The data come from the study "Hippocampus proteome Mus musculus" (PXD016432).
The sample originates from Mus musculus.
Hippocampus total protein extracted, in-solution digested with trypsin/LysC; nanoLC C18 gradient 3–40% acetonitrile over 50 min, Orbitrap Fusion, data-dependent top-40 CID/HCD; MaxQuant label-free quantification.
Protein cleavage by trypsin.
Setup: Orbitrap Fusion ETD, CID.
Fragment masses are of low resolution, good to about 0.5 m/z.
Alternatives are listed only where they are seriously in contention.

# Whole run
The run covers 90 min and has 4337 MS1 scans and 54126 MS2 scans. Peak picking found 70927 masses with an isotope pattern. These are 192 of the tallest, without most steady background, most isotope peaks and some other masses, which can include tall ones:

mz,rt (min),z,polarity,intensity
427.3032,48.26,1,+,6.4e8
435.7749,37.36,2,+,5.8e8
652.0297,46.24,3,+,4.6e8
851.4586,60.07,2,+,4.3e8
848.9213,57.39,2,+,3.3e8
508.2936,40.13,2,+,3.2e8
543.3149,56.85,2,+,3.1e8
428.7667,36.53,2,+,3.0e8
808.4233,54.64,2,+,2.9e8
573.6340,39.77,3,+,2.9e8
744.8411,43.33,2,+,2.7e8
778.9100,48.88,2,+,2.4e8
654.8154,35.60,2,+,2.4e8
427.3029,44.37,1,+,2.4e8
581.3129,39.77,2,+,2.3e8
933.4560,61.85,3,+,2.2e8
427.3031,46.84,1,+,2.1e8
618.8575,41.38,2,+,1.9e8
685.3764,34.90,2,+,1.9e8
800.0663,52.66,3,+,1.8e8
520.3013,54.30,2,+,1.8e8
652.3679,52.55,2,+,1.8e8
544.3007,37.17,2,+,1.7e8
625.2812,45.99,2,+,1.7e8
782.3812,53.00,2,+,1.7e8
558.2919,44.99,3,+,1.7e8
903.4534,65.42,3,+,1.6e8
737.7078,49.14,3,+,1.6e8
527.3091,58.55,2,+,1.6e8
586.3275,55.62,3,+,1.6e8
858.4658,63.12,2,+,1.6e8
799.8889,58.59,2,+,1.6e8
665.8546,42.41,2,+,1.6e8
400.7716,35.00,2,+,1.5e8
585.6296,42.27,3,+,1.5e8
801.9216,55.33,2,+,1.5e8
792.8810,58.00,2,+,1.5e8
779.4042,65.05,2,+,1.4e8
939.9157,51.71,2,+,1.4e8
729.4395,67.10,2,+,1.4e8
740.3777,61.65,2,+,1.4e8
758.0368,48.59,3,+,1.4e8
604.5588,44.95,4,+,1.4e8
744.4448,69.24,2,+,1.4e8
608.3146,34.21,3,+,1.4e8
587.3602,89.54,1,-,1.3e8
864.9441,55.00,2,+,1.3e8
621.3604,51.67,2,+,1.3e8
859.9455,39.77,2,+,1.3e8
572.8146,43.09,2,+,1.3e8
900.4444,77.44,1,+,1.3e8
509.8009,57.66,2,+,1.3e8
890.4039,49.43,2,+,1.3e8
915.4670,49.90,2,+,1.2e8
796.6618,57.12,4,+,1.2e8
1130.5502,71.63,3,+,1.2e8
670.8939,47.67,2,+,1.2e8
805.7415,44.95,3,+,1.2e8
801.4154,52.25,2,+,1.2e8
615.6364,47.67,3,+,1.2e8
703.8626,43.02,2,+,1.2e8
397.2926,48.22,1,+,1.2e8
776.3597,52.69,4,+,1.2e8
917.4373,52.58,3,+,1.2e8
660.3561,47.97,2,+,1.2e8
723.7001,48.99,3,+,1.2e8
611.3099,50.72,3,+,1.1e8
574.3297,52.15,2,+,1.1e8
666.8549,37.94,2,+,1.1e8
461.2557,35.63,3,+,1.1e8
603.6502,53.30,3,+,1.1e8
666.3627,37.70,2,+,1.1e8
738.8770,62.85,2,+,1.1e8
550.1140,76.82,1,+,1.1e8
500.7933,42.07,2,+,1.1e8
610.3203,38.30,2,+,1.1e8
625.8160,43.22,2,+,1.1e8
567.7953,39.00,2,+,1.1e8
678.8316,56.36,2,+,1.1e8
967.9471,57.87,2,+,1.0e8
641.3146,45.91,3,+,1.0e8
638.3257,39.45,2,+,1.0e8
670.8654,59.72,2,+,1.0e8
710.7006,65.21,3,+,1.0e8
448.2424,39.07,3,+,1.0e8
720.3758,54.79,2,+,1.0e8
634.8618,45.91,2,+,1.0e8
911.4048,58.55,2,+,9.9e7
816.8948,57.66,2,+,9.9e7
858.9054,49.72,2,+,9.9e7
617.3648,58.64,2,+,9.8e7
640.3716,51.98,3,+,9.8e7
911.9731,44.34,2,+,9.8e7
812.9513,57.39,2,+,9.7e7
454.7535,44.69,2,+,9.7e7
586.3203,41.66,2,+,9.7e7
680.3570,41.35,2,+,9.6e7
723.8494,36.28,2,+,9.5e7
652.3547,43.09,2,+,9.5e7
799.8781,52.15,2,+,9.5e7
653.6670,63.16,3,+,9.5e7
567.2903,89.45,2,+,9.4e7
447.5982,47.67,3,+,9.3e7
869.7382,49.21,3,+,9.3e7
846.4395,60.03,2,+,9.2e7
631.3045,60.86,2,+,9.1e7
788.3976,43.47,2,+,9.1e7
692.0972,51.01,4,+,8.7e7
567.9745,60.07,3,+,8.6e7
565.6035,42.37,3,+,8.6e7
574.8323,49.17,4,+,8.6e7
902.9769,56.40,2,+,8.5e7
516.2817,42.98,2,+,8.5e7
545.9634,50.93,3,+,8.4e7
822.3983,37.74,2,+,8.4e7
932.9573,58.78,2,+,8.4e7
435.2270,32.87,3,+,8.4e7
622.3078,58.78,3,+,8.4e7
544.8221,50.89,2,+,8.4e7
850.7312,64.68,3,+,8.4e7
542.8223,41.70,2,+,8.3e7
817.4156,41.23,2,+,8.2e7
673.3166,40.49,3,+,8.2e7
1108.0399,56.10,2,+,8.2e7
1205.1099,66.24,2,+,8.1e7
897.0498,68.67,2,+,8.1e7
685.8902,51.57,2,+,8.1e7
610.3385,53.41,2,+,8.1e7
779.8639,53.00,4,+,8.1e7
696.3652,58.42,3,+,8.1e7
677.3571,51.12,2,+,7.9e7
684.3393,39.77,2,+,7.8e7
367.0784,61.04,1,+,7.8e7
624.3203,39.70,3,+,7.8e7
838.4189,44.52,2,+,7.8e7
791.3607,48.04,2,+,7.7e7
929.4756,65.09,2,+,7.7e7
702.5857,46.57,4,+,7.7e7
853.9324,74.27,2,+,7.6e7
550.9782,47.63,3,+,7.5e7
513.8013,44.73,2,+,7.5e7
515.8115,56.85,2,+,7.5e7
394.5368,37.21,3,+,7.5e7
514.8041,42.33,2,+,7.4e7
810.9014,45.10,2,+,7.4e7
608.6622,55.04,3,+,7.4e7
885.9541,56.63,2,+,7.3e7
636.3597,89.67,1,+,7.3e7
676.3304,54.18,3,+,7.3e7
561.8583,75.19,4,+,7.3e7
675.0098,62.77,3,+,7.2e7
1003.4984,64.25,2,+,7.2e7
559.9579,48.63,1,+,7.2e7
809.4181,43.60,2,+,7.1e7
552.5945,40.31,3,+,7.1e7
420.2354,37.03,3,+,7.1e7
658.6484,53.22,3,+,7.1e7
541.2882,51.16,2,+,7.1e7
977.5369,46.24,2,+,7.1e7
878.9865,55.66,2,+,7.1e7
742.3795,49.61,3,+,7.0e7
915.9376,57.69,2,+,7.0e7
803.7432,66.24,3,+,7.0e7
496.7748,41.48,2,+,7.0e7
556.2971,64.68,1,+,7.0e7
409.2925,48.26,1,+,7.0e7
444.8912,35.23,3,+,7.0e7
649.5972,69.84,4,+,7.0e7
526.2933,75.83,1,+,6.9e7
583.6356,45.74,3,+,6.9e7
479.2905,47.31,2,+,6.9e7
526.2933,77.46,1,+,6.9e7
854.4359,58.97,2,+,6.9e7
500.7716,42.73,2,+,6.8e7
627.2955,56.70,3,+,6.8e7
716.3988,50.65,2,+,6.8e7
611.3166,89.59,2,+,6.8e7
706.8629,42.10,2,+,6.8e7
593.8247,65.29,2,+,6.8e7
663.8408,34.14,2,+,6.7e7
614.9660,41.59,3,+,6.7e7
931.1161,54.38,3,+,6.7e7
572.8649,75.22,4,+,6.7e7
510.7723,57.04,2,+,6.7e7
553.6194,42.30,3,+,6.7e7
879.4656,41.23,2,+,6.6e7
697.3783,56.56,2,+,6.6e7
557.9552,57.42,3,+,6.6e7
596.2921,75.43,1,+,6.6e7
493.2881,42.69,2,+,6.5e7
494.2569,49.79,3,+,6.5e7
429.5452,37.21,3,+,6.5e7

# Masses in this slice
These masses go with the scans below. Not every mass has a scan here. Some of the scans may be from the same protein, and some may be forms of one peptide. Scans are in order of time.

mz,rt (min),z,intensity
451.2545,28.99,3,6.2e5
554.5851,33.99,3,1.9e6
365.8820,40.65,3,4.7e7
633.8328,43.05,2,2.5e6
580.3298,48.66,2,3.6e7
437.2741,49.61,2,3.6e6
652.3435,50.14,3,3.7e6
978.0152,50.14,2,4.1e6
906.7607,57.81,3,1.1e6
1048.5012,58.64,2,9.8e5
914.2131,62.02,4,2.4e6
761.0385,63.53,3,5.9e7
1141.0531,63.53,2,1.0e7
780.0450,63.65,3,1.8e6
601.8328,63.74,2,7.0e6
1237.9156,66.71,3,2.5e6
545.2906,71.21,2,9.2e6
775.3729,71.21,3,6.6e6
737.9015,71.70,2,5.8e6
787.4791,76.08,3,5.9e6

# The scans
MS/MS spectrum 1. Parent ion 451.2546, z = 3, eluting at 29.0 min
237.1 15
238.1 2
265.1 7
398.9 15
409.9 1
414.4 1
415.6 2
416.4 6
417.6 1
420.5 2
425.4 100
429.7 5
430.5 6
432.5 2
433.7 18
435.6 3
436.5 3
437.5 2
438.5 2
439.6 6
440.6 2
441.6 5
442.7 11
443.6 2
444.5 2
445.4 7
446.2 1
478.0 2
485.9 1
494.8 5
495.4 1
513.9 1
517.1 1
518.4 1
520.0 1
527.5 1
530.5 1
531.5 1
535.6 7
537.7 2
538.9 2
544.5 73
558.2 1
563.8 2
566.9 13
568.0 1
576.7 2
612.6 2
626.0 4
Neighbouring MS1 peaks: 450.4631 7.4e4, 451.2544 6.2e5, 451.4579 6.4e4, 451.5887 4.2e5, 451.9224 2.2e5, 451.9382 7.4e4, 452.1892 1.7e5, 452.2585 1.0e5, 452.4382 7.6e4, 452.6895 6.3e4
Marked peaks: 430.5 -> y7 2+, 494.8 -> y8 2+, 544.5 -> y9 2+, 626.0 -> y10 2+, 265.1 -> b2, 237.1 -> a2
Peptide matches:
* TYVEKVDELKK, 99%
From: Acyl-CoA-binding protein (Dbi, P31786)

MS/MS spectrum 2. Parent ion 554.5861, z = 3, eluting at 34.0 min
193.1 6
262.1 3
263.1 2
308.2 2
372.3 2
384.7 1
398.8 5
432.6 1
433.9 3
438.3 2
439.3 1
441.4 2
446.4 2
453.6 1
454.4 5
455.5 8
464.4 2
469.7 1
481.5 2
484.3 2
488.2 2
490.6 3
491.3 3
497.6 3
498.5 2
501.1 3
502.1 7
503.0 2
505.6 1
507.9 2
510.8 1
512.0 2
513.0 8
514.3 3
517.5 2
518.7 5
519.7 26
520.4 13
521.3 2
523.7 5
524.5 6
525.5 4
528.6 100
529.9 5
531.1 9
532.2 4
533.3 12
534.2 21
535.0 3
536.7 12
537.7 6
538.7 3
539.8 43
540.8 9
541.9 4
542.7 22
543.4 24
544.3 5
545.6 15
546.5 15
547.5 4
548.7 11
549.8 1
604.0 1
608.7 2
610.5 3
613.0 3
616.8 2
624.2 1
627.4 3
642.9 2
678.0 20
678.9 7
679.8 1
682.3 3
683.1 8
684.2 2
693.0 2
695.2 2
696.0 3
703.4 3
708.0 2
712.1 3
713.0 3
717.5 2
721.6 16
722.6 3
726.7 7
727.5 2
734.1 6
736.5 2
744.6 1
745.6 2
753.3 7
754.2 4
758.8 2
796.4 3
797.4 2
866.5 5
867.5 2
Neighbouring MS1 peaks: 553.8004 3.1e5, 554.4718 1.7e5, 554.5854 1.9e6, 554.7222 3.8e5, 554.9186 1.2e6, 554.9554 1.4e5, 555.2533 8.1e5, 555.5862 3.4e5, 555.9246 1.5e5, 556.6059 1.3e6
Marked peaks: 438.3 -> y3, 682.3 -> y5, 753.3 -> y6, 866.5 -> y7, 678.0 -> y11 2+, 721.6 -> y12 2+, 796.4 -> b6, 193.1 -> a1, 546.5 -> b9-H2O 2+ or b4, 548.7 -> p-H2O 3+, 754.2 -> y6 iso1, 797.4 -> b6 iso1, 867.5 -> y7 iso1
Peptide matches:
* (+57.02)-YSTHLHLAEDC(+57.02)MK, 85%
From: Syntaxin-binding protein 1 (Stxbp1, O08599)

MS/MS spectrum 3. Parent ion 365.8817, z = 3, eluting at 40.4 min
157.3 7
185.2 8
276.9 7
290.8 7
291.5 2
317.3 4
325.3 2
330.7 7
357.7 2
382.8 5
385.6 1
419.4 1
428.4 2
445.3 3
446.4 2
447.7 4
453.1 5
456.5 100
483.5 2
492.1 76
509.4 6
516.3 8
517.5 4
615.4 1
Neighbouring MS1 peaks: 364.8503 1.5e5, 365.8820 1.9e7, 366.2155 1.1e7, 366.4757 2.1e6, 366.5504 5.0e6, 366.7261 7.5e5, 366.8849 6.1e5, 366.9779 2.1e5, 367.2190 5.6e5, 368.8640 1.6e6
Marked peaks: 492.1 -> y10 2+, 157.3 -> y1-H2O, 509.4 -> b6-H2O, 185.2 -> y3 2+ or y5-NH3 3+, 456.5 -> y4 or b5
Peptide matches:
* LSLAAAISHGR, 80%
From: Large ribosomal subunit protein bL17m (Mrpl17, Q9D8P4), if the peptide is right

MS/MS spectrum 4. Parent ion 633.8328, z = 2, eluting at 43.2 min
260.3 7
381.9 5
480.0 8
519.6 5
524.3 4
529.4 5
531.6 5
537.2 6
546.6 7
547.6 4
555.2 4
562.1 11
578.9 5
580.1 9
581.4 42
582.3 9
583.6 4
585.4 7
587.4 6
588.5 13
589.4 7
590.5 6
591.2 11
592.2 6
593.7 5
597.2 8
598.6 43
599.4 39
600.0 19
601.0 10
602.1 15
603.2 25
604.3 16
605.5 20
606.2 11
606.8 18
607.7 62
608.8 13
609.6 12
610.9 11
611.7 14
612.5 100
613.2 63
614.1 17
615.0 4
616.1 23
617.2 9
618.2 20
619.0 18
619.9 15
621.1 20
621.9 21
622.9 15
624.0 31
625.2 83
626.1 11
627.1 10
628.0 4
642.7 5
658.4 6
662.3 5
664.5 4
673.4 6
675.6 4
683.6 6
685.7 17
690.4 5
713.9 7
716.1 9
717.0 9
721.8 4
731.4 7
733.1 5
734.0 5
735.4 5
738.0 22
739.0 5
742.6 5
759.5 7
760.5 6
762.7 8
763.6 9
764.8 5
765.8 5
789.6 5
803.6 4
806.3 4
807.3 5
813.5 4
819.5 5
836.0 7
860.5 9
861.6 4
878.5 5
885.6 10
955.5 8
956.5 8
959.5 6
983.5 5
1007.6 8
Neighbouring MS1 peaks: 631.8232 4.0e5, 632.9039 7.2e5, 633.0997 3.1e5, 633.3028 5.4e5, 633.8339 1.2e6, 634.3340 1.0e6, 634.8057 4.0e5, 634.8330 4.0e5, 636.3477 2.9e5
Marked peaks: 260.3 -> y2, 603.2 -> y5, 731.4 -> y6, 860.5 -> y7, 959.5 -> y8, 562.1 -> y9 2+, 664.5 -> b5, 878.5 -> b7, 1007.6 -> b8, 625.2 -> p-H2O 2+, 861.6 -> y7 iso1
Peptide matches:
* (+43.01)-TYVEKVDELK, 35%
From: Acyl-CoA-binding protein (Dbi, P31786), if the peptide is right

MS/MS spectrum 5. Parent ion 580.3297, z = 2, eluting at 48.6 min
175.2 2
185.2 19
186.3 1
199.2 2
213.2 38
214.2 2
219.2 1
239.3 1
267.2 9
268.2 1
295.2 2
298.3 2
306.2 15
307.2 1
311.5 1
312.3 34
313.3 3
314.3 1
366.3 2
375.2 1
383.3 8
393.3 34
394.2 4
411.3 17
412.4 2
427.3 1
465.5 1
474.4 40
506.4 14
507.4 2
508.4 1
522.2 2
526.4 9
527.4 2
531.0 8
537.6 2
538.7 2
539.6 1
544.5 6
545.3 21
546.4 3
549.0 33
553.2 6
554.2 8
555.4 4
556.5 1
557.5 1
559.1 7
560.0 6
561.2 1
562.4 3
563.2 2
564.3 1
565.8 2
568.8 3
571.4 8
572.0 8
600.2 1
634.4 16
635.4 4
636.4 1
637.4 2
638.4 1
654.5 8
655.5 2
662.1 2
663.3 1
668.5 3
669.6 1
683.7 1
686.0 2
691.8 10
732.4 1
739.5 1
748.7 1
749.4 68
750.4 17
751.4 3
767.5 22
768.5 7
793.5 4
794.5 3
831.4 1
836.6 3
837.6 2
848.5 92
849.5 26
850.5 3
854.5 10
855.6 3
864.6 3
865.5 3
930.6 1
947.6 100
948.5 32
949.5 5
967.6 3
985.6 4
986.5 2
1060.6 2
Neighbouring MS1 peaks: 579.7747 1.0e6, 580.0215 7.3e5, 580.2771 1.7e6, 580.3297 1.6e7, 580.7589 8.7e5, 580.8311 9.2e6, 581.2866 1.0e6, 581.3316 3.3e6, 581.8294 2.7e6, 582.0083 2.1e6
Marked peaks: 175.2 -> y1, 306.2 -> y2, 393.3 -> y3, 506.4 -> y4, 634.4 -> y5, 749.4 -> y6, 848.5 -> y7, 947.6 -> y8, 474.4 -> y8 2+, 531.0 -> y9 2+, 213.2 -> b2, 312.3 -> b3, 411.3 -> b4, 526.4 -> b5, 654.5 -> b6, 767.5 -> b7, 854.5 -> b8, 985.6 -> b9, 836.6 -> b8-H2O, 967.6 -> b9-H2O, 185.2 -> a2, 383.3 -> a4, 571.4 -> p-H2O 2+, 394.2 -> y3 iso1, 412.4 -> b4 iso1, 507.4 -> y4 iso1, 527.4 -> b5 iso1, 635.4 -> y5 iso1, 655.5 -> b6 iso1, 750.4 -> y6 iso1, 768.5 -> b7 iso1, 849.5 -> y7 iso1, 855.6 -> b8 iso1, 948.5 -> y8 iso1, 986.5 -> b9 iso1
Peptide matches:
* VLVVDQLSMR, 99%
From: Syntaxin-binding protein 1 (Stxbp1, O08599)

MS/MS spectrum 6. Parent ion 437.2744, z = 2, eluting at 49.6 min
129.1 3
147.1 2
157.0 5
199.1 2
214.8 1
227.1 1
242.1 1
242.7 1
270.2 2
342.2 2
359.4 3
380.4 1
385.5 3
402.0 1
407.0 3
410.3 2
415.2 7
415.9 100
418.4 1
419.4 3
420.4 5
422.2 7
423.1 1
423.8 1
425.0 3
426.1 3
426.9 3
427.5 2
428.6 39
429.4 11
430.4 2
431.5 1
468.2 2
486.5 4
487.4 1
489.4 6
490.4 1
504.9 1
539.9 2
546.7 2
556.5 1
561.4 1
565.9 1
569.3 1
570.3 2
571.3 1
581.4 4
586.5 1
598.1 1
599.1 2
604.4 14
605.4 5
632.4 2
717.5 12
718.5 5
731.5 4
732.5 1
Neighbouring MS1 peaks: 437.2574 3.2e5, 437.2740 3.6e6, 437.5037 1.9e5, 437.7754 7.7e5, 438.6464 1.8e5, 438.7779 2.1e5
Marked peaks: 489.4 -> y4, 604.4 -> y5, 717.5 -> y6, 359.4 -> y6 2+, 157.0 -> b1, 486.5 -> b4, 581.4 -> b5-H2O, 428.6 -> p-H2O 2+, 487.4 -> b4 iso1, 490.4 -> y4 iso1, 605.4 -> y5 iso1, 718.5 -> y6 iso1
Peptide matches:
* (+43.01)-LLDTLKK, 90%
From: Syntaxin-binding protein 1 (Stxbp1, O08599)

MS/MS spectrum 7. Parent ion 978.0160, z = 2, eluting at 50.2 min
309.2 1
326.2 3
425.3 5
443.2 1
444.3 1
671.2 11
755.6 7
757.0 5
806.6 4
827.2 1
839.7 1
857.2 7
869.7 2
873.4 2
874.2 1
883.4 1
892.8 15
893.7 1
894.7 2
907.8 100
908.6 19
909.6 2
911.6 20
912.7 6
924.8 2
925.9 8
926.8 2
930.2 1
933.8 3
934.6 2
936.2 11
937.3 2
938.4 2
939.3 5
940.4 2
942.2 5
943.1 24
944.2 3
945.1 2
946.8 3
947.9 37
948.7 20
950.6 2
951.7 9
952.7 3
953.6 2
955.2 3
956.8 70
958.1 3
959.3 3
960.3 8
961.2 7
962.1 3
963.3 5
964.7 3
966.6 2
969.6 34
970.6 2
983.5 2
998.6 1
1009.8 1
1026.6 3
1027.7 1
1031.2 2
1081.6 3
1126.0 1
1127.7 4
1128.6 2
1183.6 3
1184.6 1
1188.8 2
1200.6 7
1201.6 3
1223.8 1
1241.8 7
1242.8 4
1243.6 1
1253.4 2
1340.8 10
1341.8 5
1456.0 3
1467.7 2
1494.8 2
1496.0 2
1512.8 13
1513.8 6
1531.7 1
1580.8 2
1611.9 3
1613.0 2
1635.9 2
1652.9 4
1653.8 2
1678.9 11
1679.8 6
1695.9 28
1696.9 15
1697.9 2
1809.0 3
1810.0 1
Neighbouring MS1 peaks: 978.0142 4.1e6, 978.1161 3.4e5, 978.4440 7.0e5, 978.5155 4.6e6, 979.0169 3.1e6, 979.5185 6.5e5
Marked peaks: 755.6 -> y7, 911.6 -> y8, 1127.7 -> y10, 1241.8 -> y11, 1340.8 -> y12, 671.2 -> y12 2+, 1456.0 -> y13, 1512.8 -> y14, 757.0 -> y14 2+, 1611.9 -> y15, 806.6 -> y15 2+, 857.2 -> y16 2+, 892.8 -> y17 2+, 1200.6 -> b11, 1467.7 -> b14, 1580.8 -> b15, 1695.9 -> b16, 1809.0 -> b17, 326.2 -> b3-H2O, 425.3 -> b4-H2O, 1183.6 -> b11-NH3, 1678.9 -> b16-NH3, 912.7 -> y8 iso1, 1128.6 -> y10 iso1, 1184.6 -> b11-NH3 iso1, 1201.6 -> b11 iso1, 1242.8 -> y11 iso1, 1341.8 -> y12 iso1, 1513.8 -> y14 iso1, 1613.0 -> y15 iso1, 1679.8 -> b16-NH3 iso1, 1696.9 -> b16 iso1, 1810.0 -> b17 iso1
Peptide matches:
* (+43.01)-QATVGDVNTDRPGLLDLK, 85%
From: Acyl-CoA-binding protein (Dbi, P31786)

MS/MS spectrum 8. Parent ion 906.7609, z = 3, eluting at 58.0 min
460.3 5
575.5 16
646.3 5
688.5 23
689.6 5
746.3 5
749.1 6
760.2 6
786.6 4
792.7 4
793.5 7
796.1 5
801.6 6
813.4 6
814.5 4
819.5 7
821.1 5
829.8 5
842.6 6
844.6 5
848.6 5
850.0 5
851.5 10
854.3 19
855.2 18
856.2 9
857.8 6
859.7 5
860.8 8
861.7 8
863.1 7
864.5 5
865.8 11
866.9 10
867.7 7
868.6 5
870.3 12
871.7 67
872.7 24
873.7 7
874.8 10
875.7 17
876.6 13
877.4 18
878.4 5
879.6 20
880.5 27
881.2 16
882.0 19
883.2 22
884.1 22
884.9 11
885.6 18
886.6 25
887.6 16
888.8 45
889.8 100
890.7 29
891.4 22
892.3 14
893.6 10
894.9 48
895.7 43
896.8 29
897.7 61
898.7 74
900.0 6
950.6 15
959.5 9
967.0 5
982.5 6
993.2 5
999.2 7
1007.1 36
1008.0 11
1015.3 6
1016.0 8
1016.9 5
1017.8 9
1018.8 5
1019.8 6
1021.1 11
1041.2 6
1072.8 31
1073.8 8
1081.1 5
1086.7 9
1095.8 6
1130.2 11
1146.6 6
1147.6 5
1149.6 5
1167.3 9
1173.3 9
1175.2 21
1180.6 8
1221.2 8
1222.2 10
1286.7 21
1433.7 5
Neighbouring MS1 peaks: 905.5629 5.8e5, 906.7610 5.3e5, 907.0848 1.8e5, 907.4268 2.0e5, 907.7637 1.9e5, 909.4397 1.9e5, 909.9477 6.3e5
Marked peaks: 460.3 -> y4, 575.5 -> y5, 688.5 -> y6, 801.6 -> y7, 888.8 -> y8, 1017.8 -> y9, 1146.6 -> y10, 982.5 -> y17 2+, 1175.2 -> y21 2+, 851.5 -> b15 2+, 959.5 -> b17 2+, 1016.0 -> b18 2+, 1072.8 -> b19 2+, 1130.2 -> b20 2+, 1180.6 -> b21 2+, 1286.7 -> b23 2+, 950.6 -> b17-H2O 2+, 1007.1 -> b18-H2O 2+, 1221.2 -> b22-H2O 2+, 689.6 -> y6 iso1, 1018.8 -> y9 iso1, 1147.6 -> y10 iso1
Peptide matches:
* (+57.02)-KAIPAGC(+57.02)GDEEEEEEESILDTVLK, 35%
* KAIPAGC(+57.02)GDEEE(+57.02)EEEESILDTVLK, 5%
* KAIPAGC(+57.02)GDEEEE(+57.02)EEESILDTVLK, 5%
* KAIPAGC(+57.02)GDEEEEE(+57.02)EESILDTVLK, 5%
From: Complexin-2 (Cplx2, P84086), if the peptide is right

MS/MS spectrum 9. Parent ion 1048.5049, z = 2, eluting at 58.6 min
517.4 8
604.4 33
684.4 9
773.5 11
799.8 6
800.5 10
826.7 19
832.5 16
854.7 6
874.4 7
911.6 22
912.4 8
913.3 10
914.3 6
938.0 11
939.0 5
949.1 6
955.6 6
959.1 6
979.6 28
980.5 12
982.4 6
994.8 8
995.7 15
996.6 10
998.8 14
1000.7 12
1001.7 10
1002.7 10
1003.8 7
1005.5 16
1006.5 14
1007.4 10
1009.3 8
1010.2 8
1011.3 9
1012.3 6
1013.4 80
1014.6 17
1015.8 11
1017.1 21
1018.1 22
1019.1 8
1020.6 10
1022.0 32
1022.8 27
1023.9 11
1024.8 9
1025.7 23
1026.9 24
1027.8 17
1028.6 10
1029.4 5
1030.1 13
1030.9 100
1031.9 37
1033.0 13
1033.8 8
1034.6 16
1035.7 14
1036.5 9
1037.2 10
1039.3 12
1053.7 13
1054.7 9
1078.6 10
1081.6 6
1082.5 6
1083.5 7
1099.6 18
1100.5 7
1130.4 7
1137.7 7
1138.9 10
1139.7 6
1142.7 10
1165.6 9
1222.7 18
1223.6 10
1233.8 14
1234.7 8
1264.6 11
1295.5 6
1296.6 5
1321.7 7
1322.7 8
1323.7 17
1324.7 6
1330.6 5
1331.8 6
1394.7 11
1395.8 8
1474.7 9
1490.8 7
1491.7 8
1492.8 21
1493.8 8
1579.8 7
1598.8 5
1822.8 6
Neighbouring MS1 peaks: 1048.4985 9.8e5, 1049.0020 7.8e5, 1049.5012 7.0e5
Marked peaks: 517.4 -> y4, 604.4 -> y5, 832.5 -> y7, 979.6 -> y8, 1078.6 -> y9, 1165.6 -> y10, 1222.7 -> y11, 1323.7 -> y12, 1394.7 -> y13, 998.8 -> y20 2+, 773.5 -> b9, 874.4 -> b10, 1264.6 -> b14, 1492.8 -> b16, 1579.8 -> b17, 684.4 -> b8-H2O, 1099.6 -> b13-H2O, 1474.7 -> b16-H2O, 980.5 -> y8 iso1, 1100.5 -> b13-H2O iso1, 1223.6 -> y11 iso1, 1324.7 -> y12 iso1, 1395.8 -> y13 iso1, 1493.8 -> b16 iso1
Peptide matches:
* (+43.01)-GTGGVDTAATGSVFDISNLDR, 75%
From: Creatine kinase U-type, mitochondrial (Ckmt1, P30275), if the peptide is right

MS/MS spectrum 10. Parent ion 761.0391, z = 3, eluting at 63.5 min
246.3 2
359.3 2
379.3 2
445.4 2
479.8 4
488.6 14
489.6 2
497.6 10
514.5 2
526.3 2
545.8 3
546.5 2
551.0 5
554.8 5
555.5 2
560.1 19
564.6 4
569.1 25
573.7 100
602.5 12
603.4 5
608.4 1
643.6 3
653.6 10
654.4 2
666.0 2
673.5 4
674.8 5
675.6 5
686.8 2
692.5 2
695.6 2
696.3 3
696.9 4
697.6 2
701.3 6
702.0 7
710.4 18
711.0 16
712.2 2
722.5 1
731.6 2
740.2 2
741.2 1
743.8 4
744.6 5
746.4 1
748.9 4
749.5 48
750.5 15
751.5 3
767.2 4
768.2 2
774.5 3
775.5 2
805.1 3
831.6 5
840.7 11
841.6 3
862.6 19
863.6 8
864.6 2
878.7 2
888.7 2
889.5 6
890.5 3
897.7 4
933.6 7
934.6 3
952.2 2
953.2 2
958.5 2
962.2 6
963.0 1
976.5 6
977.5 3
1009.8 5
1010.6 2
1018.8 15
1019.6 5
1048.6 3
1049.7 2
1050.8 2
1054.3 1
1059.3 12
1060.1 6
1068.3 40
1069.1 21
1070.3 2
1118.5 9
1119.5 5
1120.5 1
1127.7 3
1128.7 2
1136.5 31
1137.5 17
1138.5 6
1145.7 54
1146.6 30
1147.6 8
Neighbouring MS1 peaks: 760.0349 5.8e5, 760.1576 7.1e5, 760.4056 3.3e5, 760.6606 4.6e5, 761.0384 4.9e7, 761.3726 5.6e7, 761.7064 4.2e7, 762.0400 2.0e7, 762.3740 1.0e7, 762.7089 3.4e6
Marked peaks: 602.5 -> y5, 749.5 -> y6, 862.6 -> y7, 933.6 -> y8, 1048.6 -> y9, 1145.7 -> y10, 573.7 -> y10 2+, 653.6 -> y11 2+, 696.9 -> y12 2+, 805.1 -> y14 2+, 878.7 -> y15 2+, 526.3 -> b5, 673.5 -> b6, 774.5 -> b7, 889.5 -> b8, 976.5 -> b9, 1136.5 -> b10, 569.1 -> b10 2+, 710.4 -> b13 2+, 840.7 -> b15 2+, 1018.8 -> b18 2+, 1068.3 -> b19 2+, 1127.7 -> y10-H2O, 958.5 -> b9-H2O, 1118.5 -> b10-H2O, 1059.3 -> b19-H2O 2+, 488.6 -> y4 or b9 2+, 603.4 -> y5 iso1, 750.5 -> y6 iso1, 775.5 -> b7 iso1, 863.6 -> y7 iso1, 890.5 -> b8 iso1, 934.6 -> y8 iso1, 977.5 -> b9 iso1, 1049.7 -> y9 iso1, 1119.5 -> b10-H2O iso1, 1137.5 -> b10 iso1, 1146.6 -> y10 iso1
Peptide matches:
* AAHVFFTDSC(+57.02)PDALFNELVK, 99%
From: Syntaxin-binding protein 1 (Stxbp1, O08599)

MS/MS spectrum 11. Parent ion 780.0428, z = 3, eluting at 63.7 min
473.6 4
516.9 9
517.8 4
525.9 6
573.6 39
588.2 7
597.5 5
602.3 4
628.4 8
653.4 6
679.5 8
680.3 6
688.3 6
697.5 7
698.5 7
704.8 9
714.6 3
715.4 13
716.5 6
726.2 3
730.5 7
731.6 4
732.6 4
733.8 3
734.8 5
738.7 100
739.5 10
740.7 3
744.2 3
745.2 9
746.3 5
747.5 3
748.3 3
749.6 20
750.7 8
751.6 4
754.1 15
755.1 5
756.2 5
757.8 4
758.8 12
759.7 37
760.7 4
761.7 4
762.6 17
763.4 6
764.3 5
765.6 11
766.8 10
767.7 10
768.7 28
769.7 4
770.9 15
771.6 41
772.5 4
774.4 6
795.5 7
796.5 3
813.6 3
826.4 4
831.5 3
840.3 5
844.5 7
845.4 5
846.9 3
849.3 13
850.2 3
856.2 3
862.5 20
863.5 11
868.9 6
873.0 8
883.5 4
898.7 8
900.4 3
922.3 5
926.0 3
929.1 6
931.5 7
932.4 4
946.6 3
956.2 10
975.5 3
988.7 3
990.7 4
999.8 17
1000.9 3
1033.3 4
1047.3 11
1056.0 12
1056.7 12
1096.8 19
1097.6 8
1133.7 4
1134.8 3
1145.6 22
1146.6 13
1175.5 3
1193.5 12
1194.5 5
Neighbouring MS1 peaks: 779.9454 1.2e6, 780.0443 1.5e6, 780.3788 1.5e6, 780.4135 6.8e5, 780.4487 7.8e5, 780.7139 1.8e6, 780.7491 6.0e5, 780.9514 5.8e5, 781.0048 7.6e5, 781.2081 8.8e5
Marked peaks: 602.3 -> y5, 749.6 -> y6, 862.5 -> y7, 1145.6 -> y10, 573.6 -> y10 2+, 831.5 -> b7, 946.6 -> b8, 1193.5 -> b10, 738.7 -> b13 2+, 1047.3 -> b18 2+, 1096.8 -> b19 2+ or y19-H2O 2+, 750.7 -> y6 iso1, 863.5 -> y7 iso1, 1146.6 -> y10 iso1, 1194.5 -> b10 iso1
Peptide matches:
* (+57.02)-AAHVFFTDSC(+57.02)PDALFNELVK, 35%
* AAH(+57.02)VFFTDSC(+57.02)PDALFNELVK, 30%
From: Syntaxin-binding protein 1 (Stxbp1, O08599), if the peptide is right

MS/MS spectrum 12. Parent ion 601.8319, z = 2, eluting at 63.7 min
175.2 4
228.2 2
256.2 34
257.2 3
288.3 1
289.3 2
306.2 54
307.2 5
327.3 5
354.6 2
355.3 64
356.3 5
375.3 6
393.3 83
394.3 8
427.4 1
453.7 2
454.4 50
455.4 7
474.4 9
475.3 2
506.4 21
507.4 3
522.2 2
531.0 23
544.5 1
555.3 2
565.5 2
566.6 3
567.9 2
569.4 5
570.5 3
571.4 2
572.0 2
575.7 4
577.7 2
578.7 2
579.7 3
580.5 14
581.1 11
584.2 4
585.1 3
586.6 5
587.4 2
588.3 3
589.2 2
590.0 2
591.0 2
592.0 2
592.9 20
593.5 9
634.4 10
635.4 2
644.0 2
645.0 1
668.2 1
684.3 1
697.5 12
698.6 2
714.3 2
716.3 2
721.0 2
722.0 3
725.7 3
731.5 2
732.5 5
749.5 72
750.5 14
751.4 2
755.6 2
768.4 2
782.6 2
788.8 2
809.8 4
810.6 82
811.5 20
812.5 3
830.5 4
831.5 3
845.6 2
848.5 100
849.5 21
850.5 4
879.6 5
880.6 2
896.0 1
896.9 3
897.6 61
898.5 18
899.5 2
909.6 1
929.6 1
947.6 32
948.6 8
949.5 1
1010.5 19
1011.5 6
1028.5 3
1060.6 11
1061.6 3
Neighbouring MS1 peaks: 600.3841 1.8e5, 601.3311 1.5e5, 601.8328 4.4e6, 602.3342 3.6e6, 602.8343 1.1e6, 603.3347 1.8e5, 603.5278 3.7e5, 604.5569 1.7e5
Against scan 5, this peptide measures about 43.00 Da heavier. The peaks in common include scan 5's y3, y4, y5, y6, y7, y8, y8 2+ and y9 2+. Shifted by that mass: that scan's b2 to 256.2, b3 to 355.3, b4 to 454.4, b5 to 569.4, b6 to 697.5.
Marked peaks: 175.2 -> y1, 306.2 -> y2, 393.3 -> y3, 506.4 -> y4, 634.4 -> y5, 749.5 -> y6, 848.5 -> y7, 947.6 -> y8, 474.4 -> y8 2+, 1060.6 -> y9, 531.0 -> y9 2+, 256.2 -> b2, 355.3 -> b3, 454.4 -> b4, 569.4 -> b5, 697.5 -> b6, 810.6 -> b7, 897.6 -> b8, 1028.5 -> b9, 731.5 -> y6-H2O, 732.5 -> y6-NH3, 830.5 -> y7-H2O, 879.6 -> b8-H2O, 1010.5 -> b9-H2O, 327.3 -> a3, 592.9 -> p-H2O 2+, 356.3 -> b3 iso1, 394.3 -> y3 iso1, 455.4 -> b4 iso1, 507.4 -> y4 iso1, 570.5 -> b5 iso1, 635.4 -> y5 iso1, 698.6 -> b6 iso1, 750.5 -> y6 iso1, 811.5 -> b7 iso1, 849.5 -> y7 iso1, 898.5 -> b8 iso1, 948.6 -> y8 iso1, 1061.6 -> y9 iso1
Peptide matches:
* (+43.01)-VLVVDQLSMR, 90%
From: Syntaxin-binding protein 1 (Stxbp1, O08599)

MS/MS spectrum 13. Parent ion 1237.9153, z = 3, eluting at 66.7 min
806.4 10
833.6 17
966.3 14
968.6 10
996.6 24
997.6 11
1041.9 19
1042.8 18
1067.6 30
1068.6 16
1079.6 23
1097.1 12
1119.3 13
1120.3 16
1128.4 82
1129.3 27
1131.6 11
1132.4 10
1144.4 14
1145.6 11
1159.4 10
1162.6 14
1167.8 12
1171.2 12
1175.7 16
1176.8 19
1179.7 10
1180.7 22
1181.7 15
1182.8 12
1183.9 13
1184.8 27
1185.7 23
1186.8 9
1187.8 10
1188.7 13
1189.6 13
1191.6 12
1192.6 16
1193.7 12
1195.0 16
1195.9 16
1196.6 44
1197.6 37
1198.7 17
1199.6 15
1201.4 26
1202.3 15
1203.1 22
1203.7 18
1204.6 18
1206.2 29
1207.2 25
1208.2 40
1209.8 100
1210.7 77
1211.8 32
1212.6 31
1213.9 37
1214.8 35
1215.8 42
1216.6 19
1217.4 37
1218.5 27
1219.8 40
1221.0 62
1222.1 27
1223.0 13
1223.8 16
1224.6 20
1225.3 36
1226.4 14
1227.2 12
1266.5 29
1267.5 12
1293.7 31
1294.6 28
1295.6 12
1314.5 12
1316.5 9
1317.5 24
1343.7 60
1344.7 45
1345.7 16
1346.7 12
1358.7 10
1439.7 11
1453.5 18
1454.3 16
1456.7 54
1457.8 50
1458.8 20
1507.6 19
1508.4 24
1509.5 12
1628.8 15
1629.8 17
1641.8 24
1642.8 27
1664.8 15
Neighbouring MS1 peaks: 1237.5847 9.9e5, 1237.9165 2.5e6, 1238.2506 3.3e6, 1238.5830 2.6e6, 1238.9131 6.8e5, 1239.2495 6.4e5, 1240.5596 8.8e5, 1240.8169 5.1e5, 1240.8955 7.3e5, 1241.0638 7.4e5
Marked peaks: 833.6 -> y7, 996.6 -> y8, 1067.6 -> y9, 1196.6 -> y10, 1343.7 -> y11, 1641.8 -> y14, 1209.8 -> y22 2+, 1453.5 -> y26 2+, 806.4 -> b7, 1079.6 -> b9, 1180.7 -> b10, 1293.7 -> b11, 1628.8 -> b14, 1184.8 -> b22 2+, 1128.4 -> y21 2+ or b21 2+, 1456.7 -> y12 or b12, 997.6 -> y8 iso1, 1068.6 -> y9 iso1, 1181.7 -> b10 iso1, 1197.6 -> y10 iso1, 1294.6 -> b11 iso1, 1344.7 -> y11 iso1, 1629.8 -> b14 iso1, 1642.8 -> y14 iso1
Peptide matches:
* YNGKDEVC(+57.02)LTLYGDGAANQGQIFEAYNMAALWK with an M+1 precursor, 85%
From: Pyruvate dehydrogenase E1 component subunit alpha, somatic form, mitochondrial (Pdha1, P35486)

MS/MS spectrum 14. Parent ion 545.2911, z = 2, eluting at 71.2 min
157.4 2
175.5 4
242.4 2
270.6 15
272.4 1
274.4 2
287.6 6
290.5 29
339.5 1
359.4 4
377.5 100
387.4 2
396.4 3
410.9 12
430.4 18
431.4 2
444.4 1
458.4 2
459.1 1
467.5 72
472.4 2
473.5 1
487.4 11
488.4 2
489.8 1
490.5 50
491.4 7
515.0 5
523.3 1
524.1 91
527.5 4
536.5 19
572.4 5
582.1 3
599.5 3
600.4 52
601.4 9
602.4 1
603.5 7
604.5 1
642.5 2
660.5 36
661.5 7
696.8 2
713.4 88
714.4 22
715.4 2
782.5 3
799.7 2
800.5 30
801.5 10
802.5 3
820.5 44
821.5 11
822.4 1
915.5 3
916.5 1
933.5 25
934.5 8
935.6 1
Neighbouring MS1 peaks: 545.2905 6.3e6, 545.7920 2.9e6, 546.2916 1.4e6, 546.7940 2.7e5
Marked peaks: 290.5 -> y2, 377.5 -> y3, 490.5 -> y4, 603.5 -> y5, 660.5 -> y6, 820.5 -> y7, 410.9 -> y7 2+, 933.5 -> y8, 467.5 -> y8 2+, 270.6 -> b2, 430.4 -> b3, 487.4 -> b4, 600.4 -> b5, 713.4 -> b6, 800.5 -> b7, 782.5 -> b7-H2O, 572.4 -> a5, 536.5 -> p-H2O 2+, 431.4 -> b3 iso1, 488.4 -> b4 iso1, 491.4 -> y4 iso1, 601.4 -> b5 iso1, 604.5 -> y5 iso1, 661.5 -> y6 iso1, 714.4 -> b6 iso1, 801.5 -> b7 iso1, 821.5 -> y7 iso1, 934.5 -> y8 iso1
Peptide matches:
* (+43.01)-LLC(+57.02)GLLSDR, 90%
From: Macrophage migration inhibitory factor (Mif, P34884)

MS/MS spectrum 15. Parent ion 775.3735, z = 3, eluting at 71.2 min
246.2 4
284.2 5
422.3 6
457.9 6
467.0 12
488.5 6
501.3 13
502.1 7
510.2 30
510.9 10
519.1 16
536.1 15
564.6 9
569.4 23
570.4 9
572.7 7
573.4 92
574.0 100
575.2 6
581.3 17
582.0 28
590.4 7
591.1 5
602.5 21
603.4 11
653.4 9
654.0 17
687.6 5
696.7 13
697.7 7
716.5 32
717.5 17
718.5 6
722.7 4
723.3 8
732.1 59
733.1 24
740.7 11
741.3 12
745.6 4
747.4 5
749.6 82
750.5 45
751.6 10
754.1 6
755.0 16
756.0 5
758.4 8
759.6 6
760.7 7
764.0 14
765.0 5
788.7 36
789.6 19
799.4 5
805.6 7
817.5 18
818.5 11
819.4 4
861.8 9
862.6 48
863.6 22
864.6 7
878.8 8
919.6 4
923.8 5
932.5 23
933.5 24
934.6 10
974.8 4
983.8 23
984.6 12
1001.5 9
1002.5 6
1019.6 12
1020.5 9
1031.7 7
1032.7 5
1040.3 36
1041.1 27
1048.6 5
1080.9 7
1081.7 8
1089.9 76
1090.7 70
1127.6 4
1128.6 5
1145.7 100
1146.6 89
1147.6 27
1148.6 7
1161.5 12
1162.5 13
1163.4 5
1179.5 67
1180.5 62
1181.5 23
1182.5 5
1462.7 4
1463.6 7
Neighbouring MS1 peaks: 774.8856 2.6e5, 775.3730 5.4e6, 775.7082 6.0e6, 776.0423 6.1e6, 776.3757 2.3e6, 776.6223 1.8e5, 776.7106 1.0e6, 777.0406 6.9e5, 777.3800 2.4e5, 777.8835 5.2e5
Marked peaks: 246.2 -> y2, 488.5 -> y4, 602.5 -> y5, 749.6 -> y6, 862.6 -> y7, 933.5 -> y8, 1048.6 -> y9, 1145.7 -> y10, 573.4 -> y10 2+, 653.4 -> y11 2+, 422.3 -> b4, 569.4 -> b5, 716.5 -> b6, 817.5 -> b7, 932.5 -> b8, 467.0 -> b8 2+, 1019.6 -> b9, 510.2 -> b9 2+, 1179.5 -> b10, 590.4 -> b10 2+, 1462.7 -> b13, 732.1 -> b13 2+, 788.7 -> b14 2+, 861.8 -> b15 2+, 983.8 -> b17 2+, 1040.3 -> b18 2+, 1089.9 -> b19 2+, 1127.6 -> y10-H2O, 1128.6 -> y10-NH3, 799.4 -> b7-H2O, 1161.5 -> b10-H2O, 581.3 -> b10-H2O 2+, 696.7 -> b12 2+ or y12 2+, 1001.5 -> y17 2+ or b9-H2O, 570.4 -> b5 iso1, 603.4 -> y5 iso1, 717.5 -> b6 iso1, 750.5 -> y6 iso1, 818.5 -> b7 iso1, 863.6 -> y7 iso1, 934.6 -> y8 iso1, 1020.5 -> b9 iso1, 1146.6 -> y10 iso1, 1180.5 -> b10 iso1
Peptide matches:
* (+43.01)-AAHVFFTDSC(+57.02)PDALFNELVK, 50%
From: Syntaxin-binding protein 1 (Stxbp1, O08599), if the peptide is right

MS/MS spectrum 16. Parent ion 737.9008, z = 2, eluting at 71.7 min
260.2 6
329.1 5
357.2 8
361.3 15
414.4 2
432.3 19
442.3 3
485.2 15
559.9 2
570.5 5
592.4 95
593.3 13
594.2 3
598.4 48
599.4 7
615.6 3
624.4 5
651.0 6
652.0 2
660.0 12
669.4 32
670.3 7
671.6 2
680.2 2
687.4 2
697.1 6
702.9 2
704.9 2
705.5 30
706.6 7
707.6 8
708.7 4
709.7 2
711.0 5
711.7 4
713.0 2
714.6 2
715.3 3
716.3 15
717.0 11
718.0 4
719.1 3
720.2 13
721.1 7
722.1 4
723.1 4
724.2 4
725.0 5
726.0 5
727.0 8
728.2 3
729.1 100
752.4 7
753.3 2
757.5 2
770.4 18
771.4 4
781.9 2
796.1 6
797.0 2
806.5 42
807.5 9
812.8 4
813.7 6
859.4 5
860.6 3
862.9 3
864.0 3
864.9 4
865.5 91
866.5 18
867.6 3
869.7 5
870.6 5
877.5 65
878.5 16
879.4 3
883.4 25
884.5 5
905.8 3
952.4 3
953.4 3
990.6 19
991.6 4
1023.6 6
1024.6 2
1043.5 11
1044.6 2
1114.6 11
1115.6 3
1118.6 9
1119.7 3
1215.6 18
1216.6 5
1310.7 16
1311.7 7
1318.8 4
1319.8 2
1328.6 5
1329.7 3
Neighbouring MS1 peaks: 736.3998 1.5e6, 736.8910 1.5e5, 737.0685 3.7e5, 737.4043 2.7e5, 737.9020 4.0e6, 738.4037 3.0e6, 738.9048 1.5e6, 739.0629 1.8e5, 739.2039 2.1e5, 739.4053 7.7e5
Marked peaks: 260.2 -> y2, 361.3 -> y3, 432.3 -> y4, 592.4 -> y5, 705.5 -> y6, 806.5 -> y7, 877.5 -> y8, 990.6 -> y9, 1118.6 -> y10, 559.9 -> y10 2+, 624.4 -> y11 2+, 1318.8 -> y12, 660.0 -> y12 2+, 357.2 -> b3, 485.2 -> b4, 598.4 -> b5, 669.4 -> b6, 770.4 -> b7, 883.4 -> b8, 1043.5 -> b9, 1114.6 -> b10, 1215.6 -> b11, 687.4 -> y6-H2O, 859.4 -> y8-H2O, 752.4 -> b7-H2O, 865.5 -> b8-H2O, 1310.7 -> b12-H2O, 570.5 -> a5, 729.1 -> p-H2O 2+, 593.3 -> y5 iso1, 599.4 -> b5 iso1, 670.3 -> b6 iso1, 706.6 -> y6 iso1, 771.4 -> b7 iso1, 807.5 -> y7 iso1, 878.5 -> y8 iso1, 884.5 -> b8 iso1, 991.6 -> y9 iso1, 1044.6 -> b9 iso1, 1115.6 -> b10 iso1, 1119.7 -> y10 iso1, 1216.6 -> b11 iso1, 1319.8 -> y12 iso1
Peptide matches:
* (+43.01)-LAEQIATLC(+57.02)ATLK, 90%
From: Syntaxin-binding protein 1 (Stxbp1, O08599)

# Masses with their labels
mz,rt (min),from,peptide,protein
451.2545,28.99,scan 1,TYVEKVDELKK,Dbi
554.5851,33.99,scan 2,(+57.02)-YSTHLHLAEDC(+57.02)MK,Stxbp1
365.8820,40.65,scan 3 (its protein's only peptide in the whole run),LSLAAAISHGR (uncertain),"Mrpl17, if the peptide is right (rests on one peptide)"
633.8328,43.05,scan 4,(+43.01)-TYVEKVDELK (only a guess),"Dbi, if the peptide is right"
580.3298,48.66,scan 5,VLVVDQLSMR,Stxbp1
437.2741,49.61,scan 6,(+43.01)-LLDTLKK,Stxbp1
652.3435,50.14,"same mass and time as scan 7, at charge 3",(+43.01)-QATVGDVNTDRPGLLDLK,Dbi
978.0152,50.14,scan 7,(+43.01)-QATVGDVNTDRPGLLDLK,Dbi
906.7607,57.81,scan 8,(+57.02)-KAIPAGC(+57.02)GDEEEEEEESILDTVLK (only a guess),"Cplx2, if the peptide is right"
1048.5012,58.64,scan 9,(+43.01)-GTGGVDTAATGSVFDISNLDR (uncertain),"Ckmt1, if the peptide is right"
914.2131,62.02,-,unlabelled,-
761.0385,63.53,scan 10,AAHVFFTDSC(+57.02)PDALFNELVK,Stxbp1
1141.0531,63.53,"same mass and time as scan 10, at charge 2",AAHVFFTDSC(+57.02)PDALFNELVK,Stxbp1
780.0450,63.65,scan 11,(+57.02)-AAHVFFTDSC(+57.02)PDALFNELVK (only a guess),"Stxbp1, if the peptide is right"
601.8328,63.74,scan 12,(+43.01)-VLVVDQLSMR,Stxbp1
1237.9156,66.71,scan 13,YNGKDEVC(+57.02)LTLYGDGAANQGQIFEAYNMAALWK with an M+1 precursor,Pdha1
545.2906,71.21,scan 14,(+43.01)-LLC(+57.02)GLLSDR,Mif
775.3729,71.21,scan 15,(+43.01)-AAHVFFTDSC(+57.02)PDALFNELVK (only a guess),"Stxbp1, if the peptide is right"
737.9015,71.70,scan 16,(+43.01)-LAEQIATLC(+57.02)ATLK,Stxbp1
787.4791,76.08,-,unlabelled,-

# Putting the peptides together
- Scans 1 and 7: 2 peptides of Acyl-CoA-binding protein (Dbi, P31786). These scans cover residues 34-51 and 73-83 of its 87 residues. Scan 4 may belong here too.
- Scans 2, 5, 6, 10, 12 and 16: 5 peptides of Syntaxin-binding protein 1 (Stxbp1, O08599). These scans cover residues 30-39, 101-120, 172-184, 344-356 and 578-584 of its 594 residues. Scans 11 and 15 may belong here too.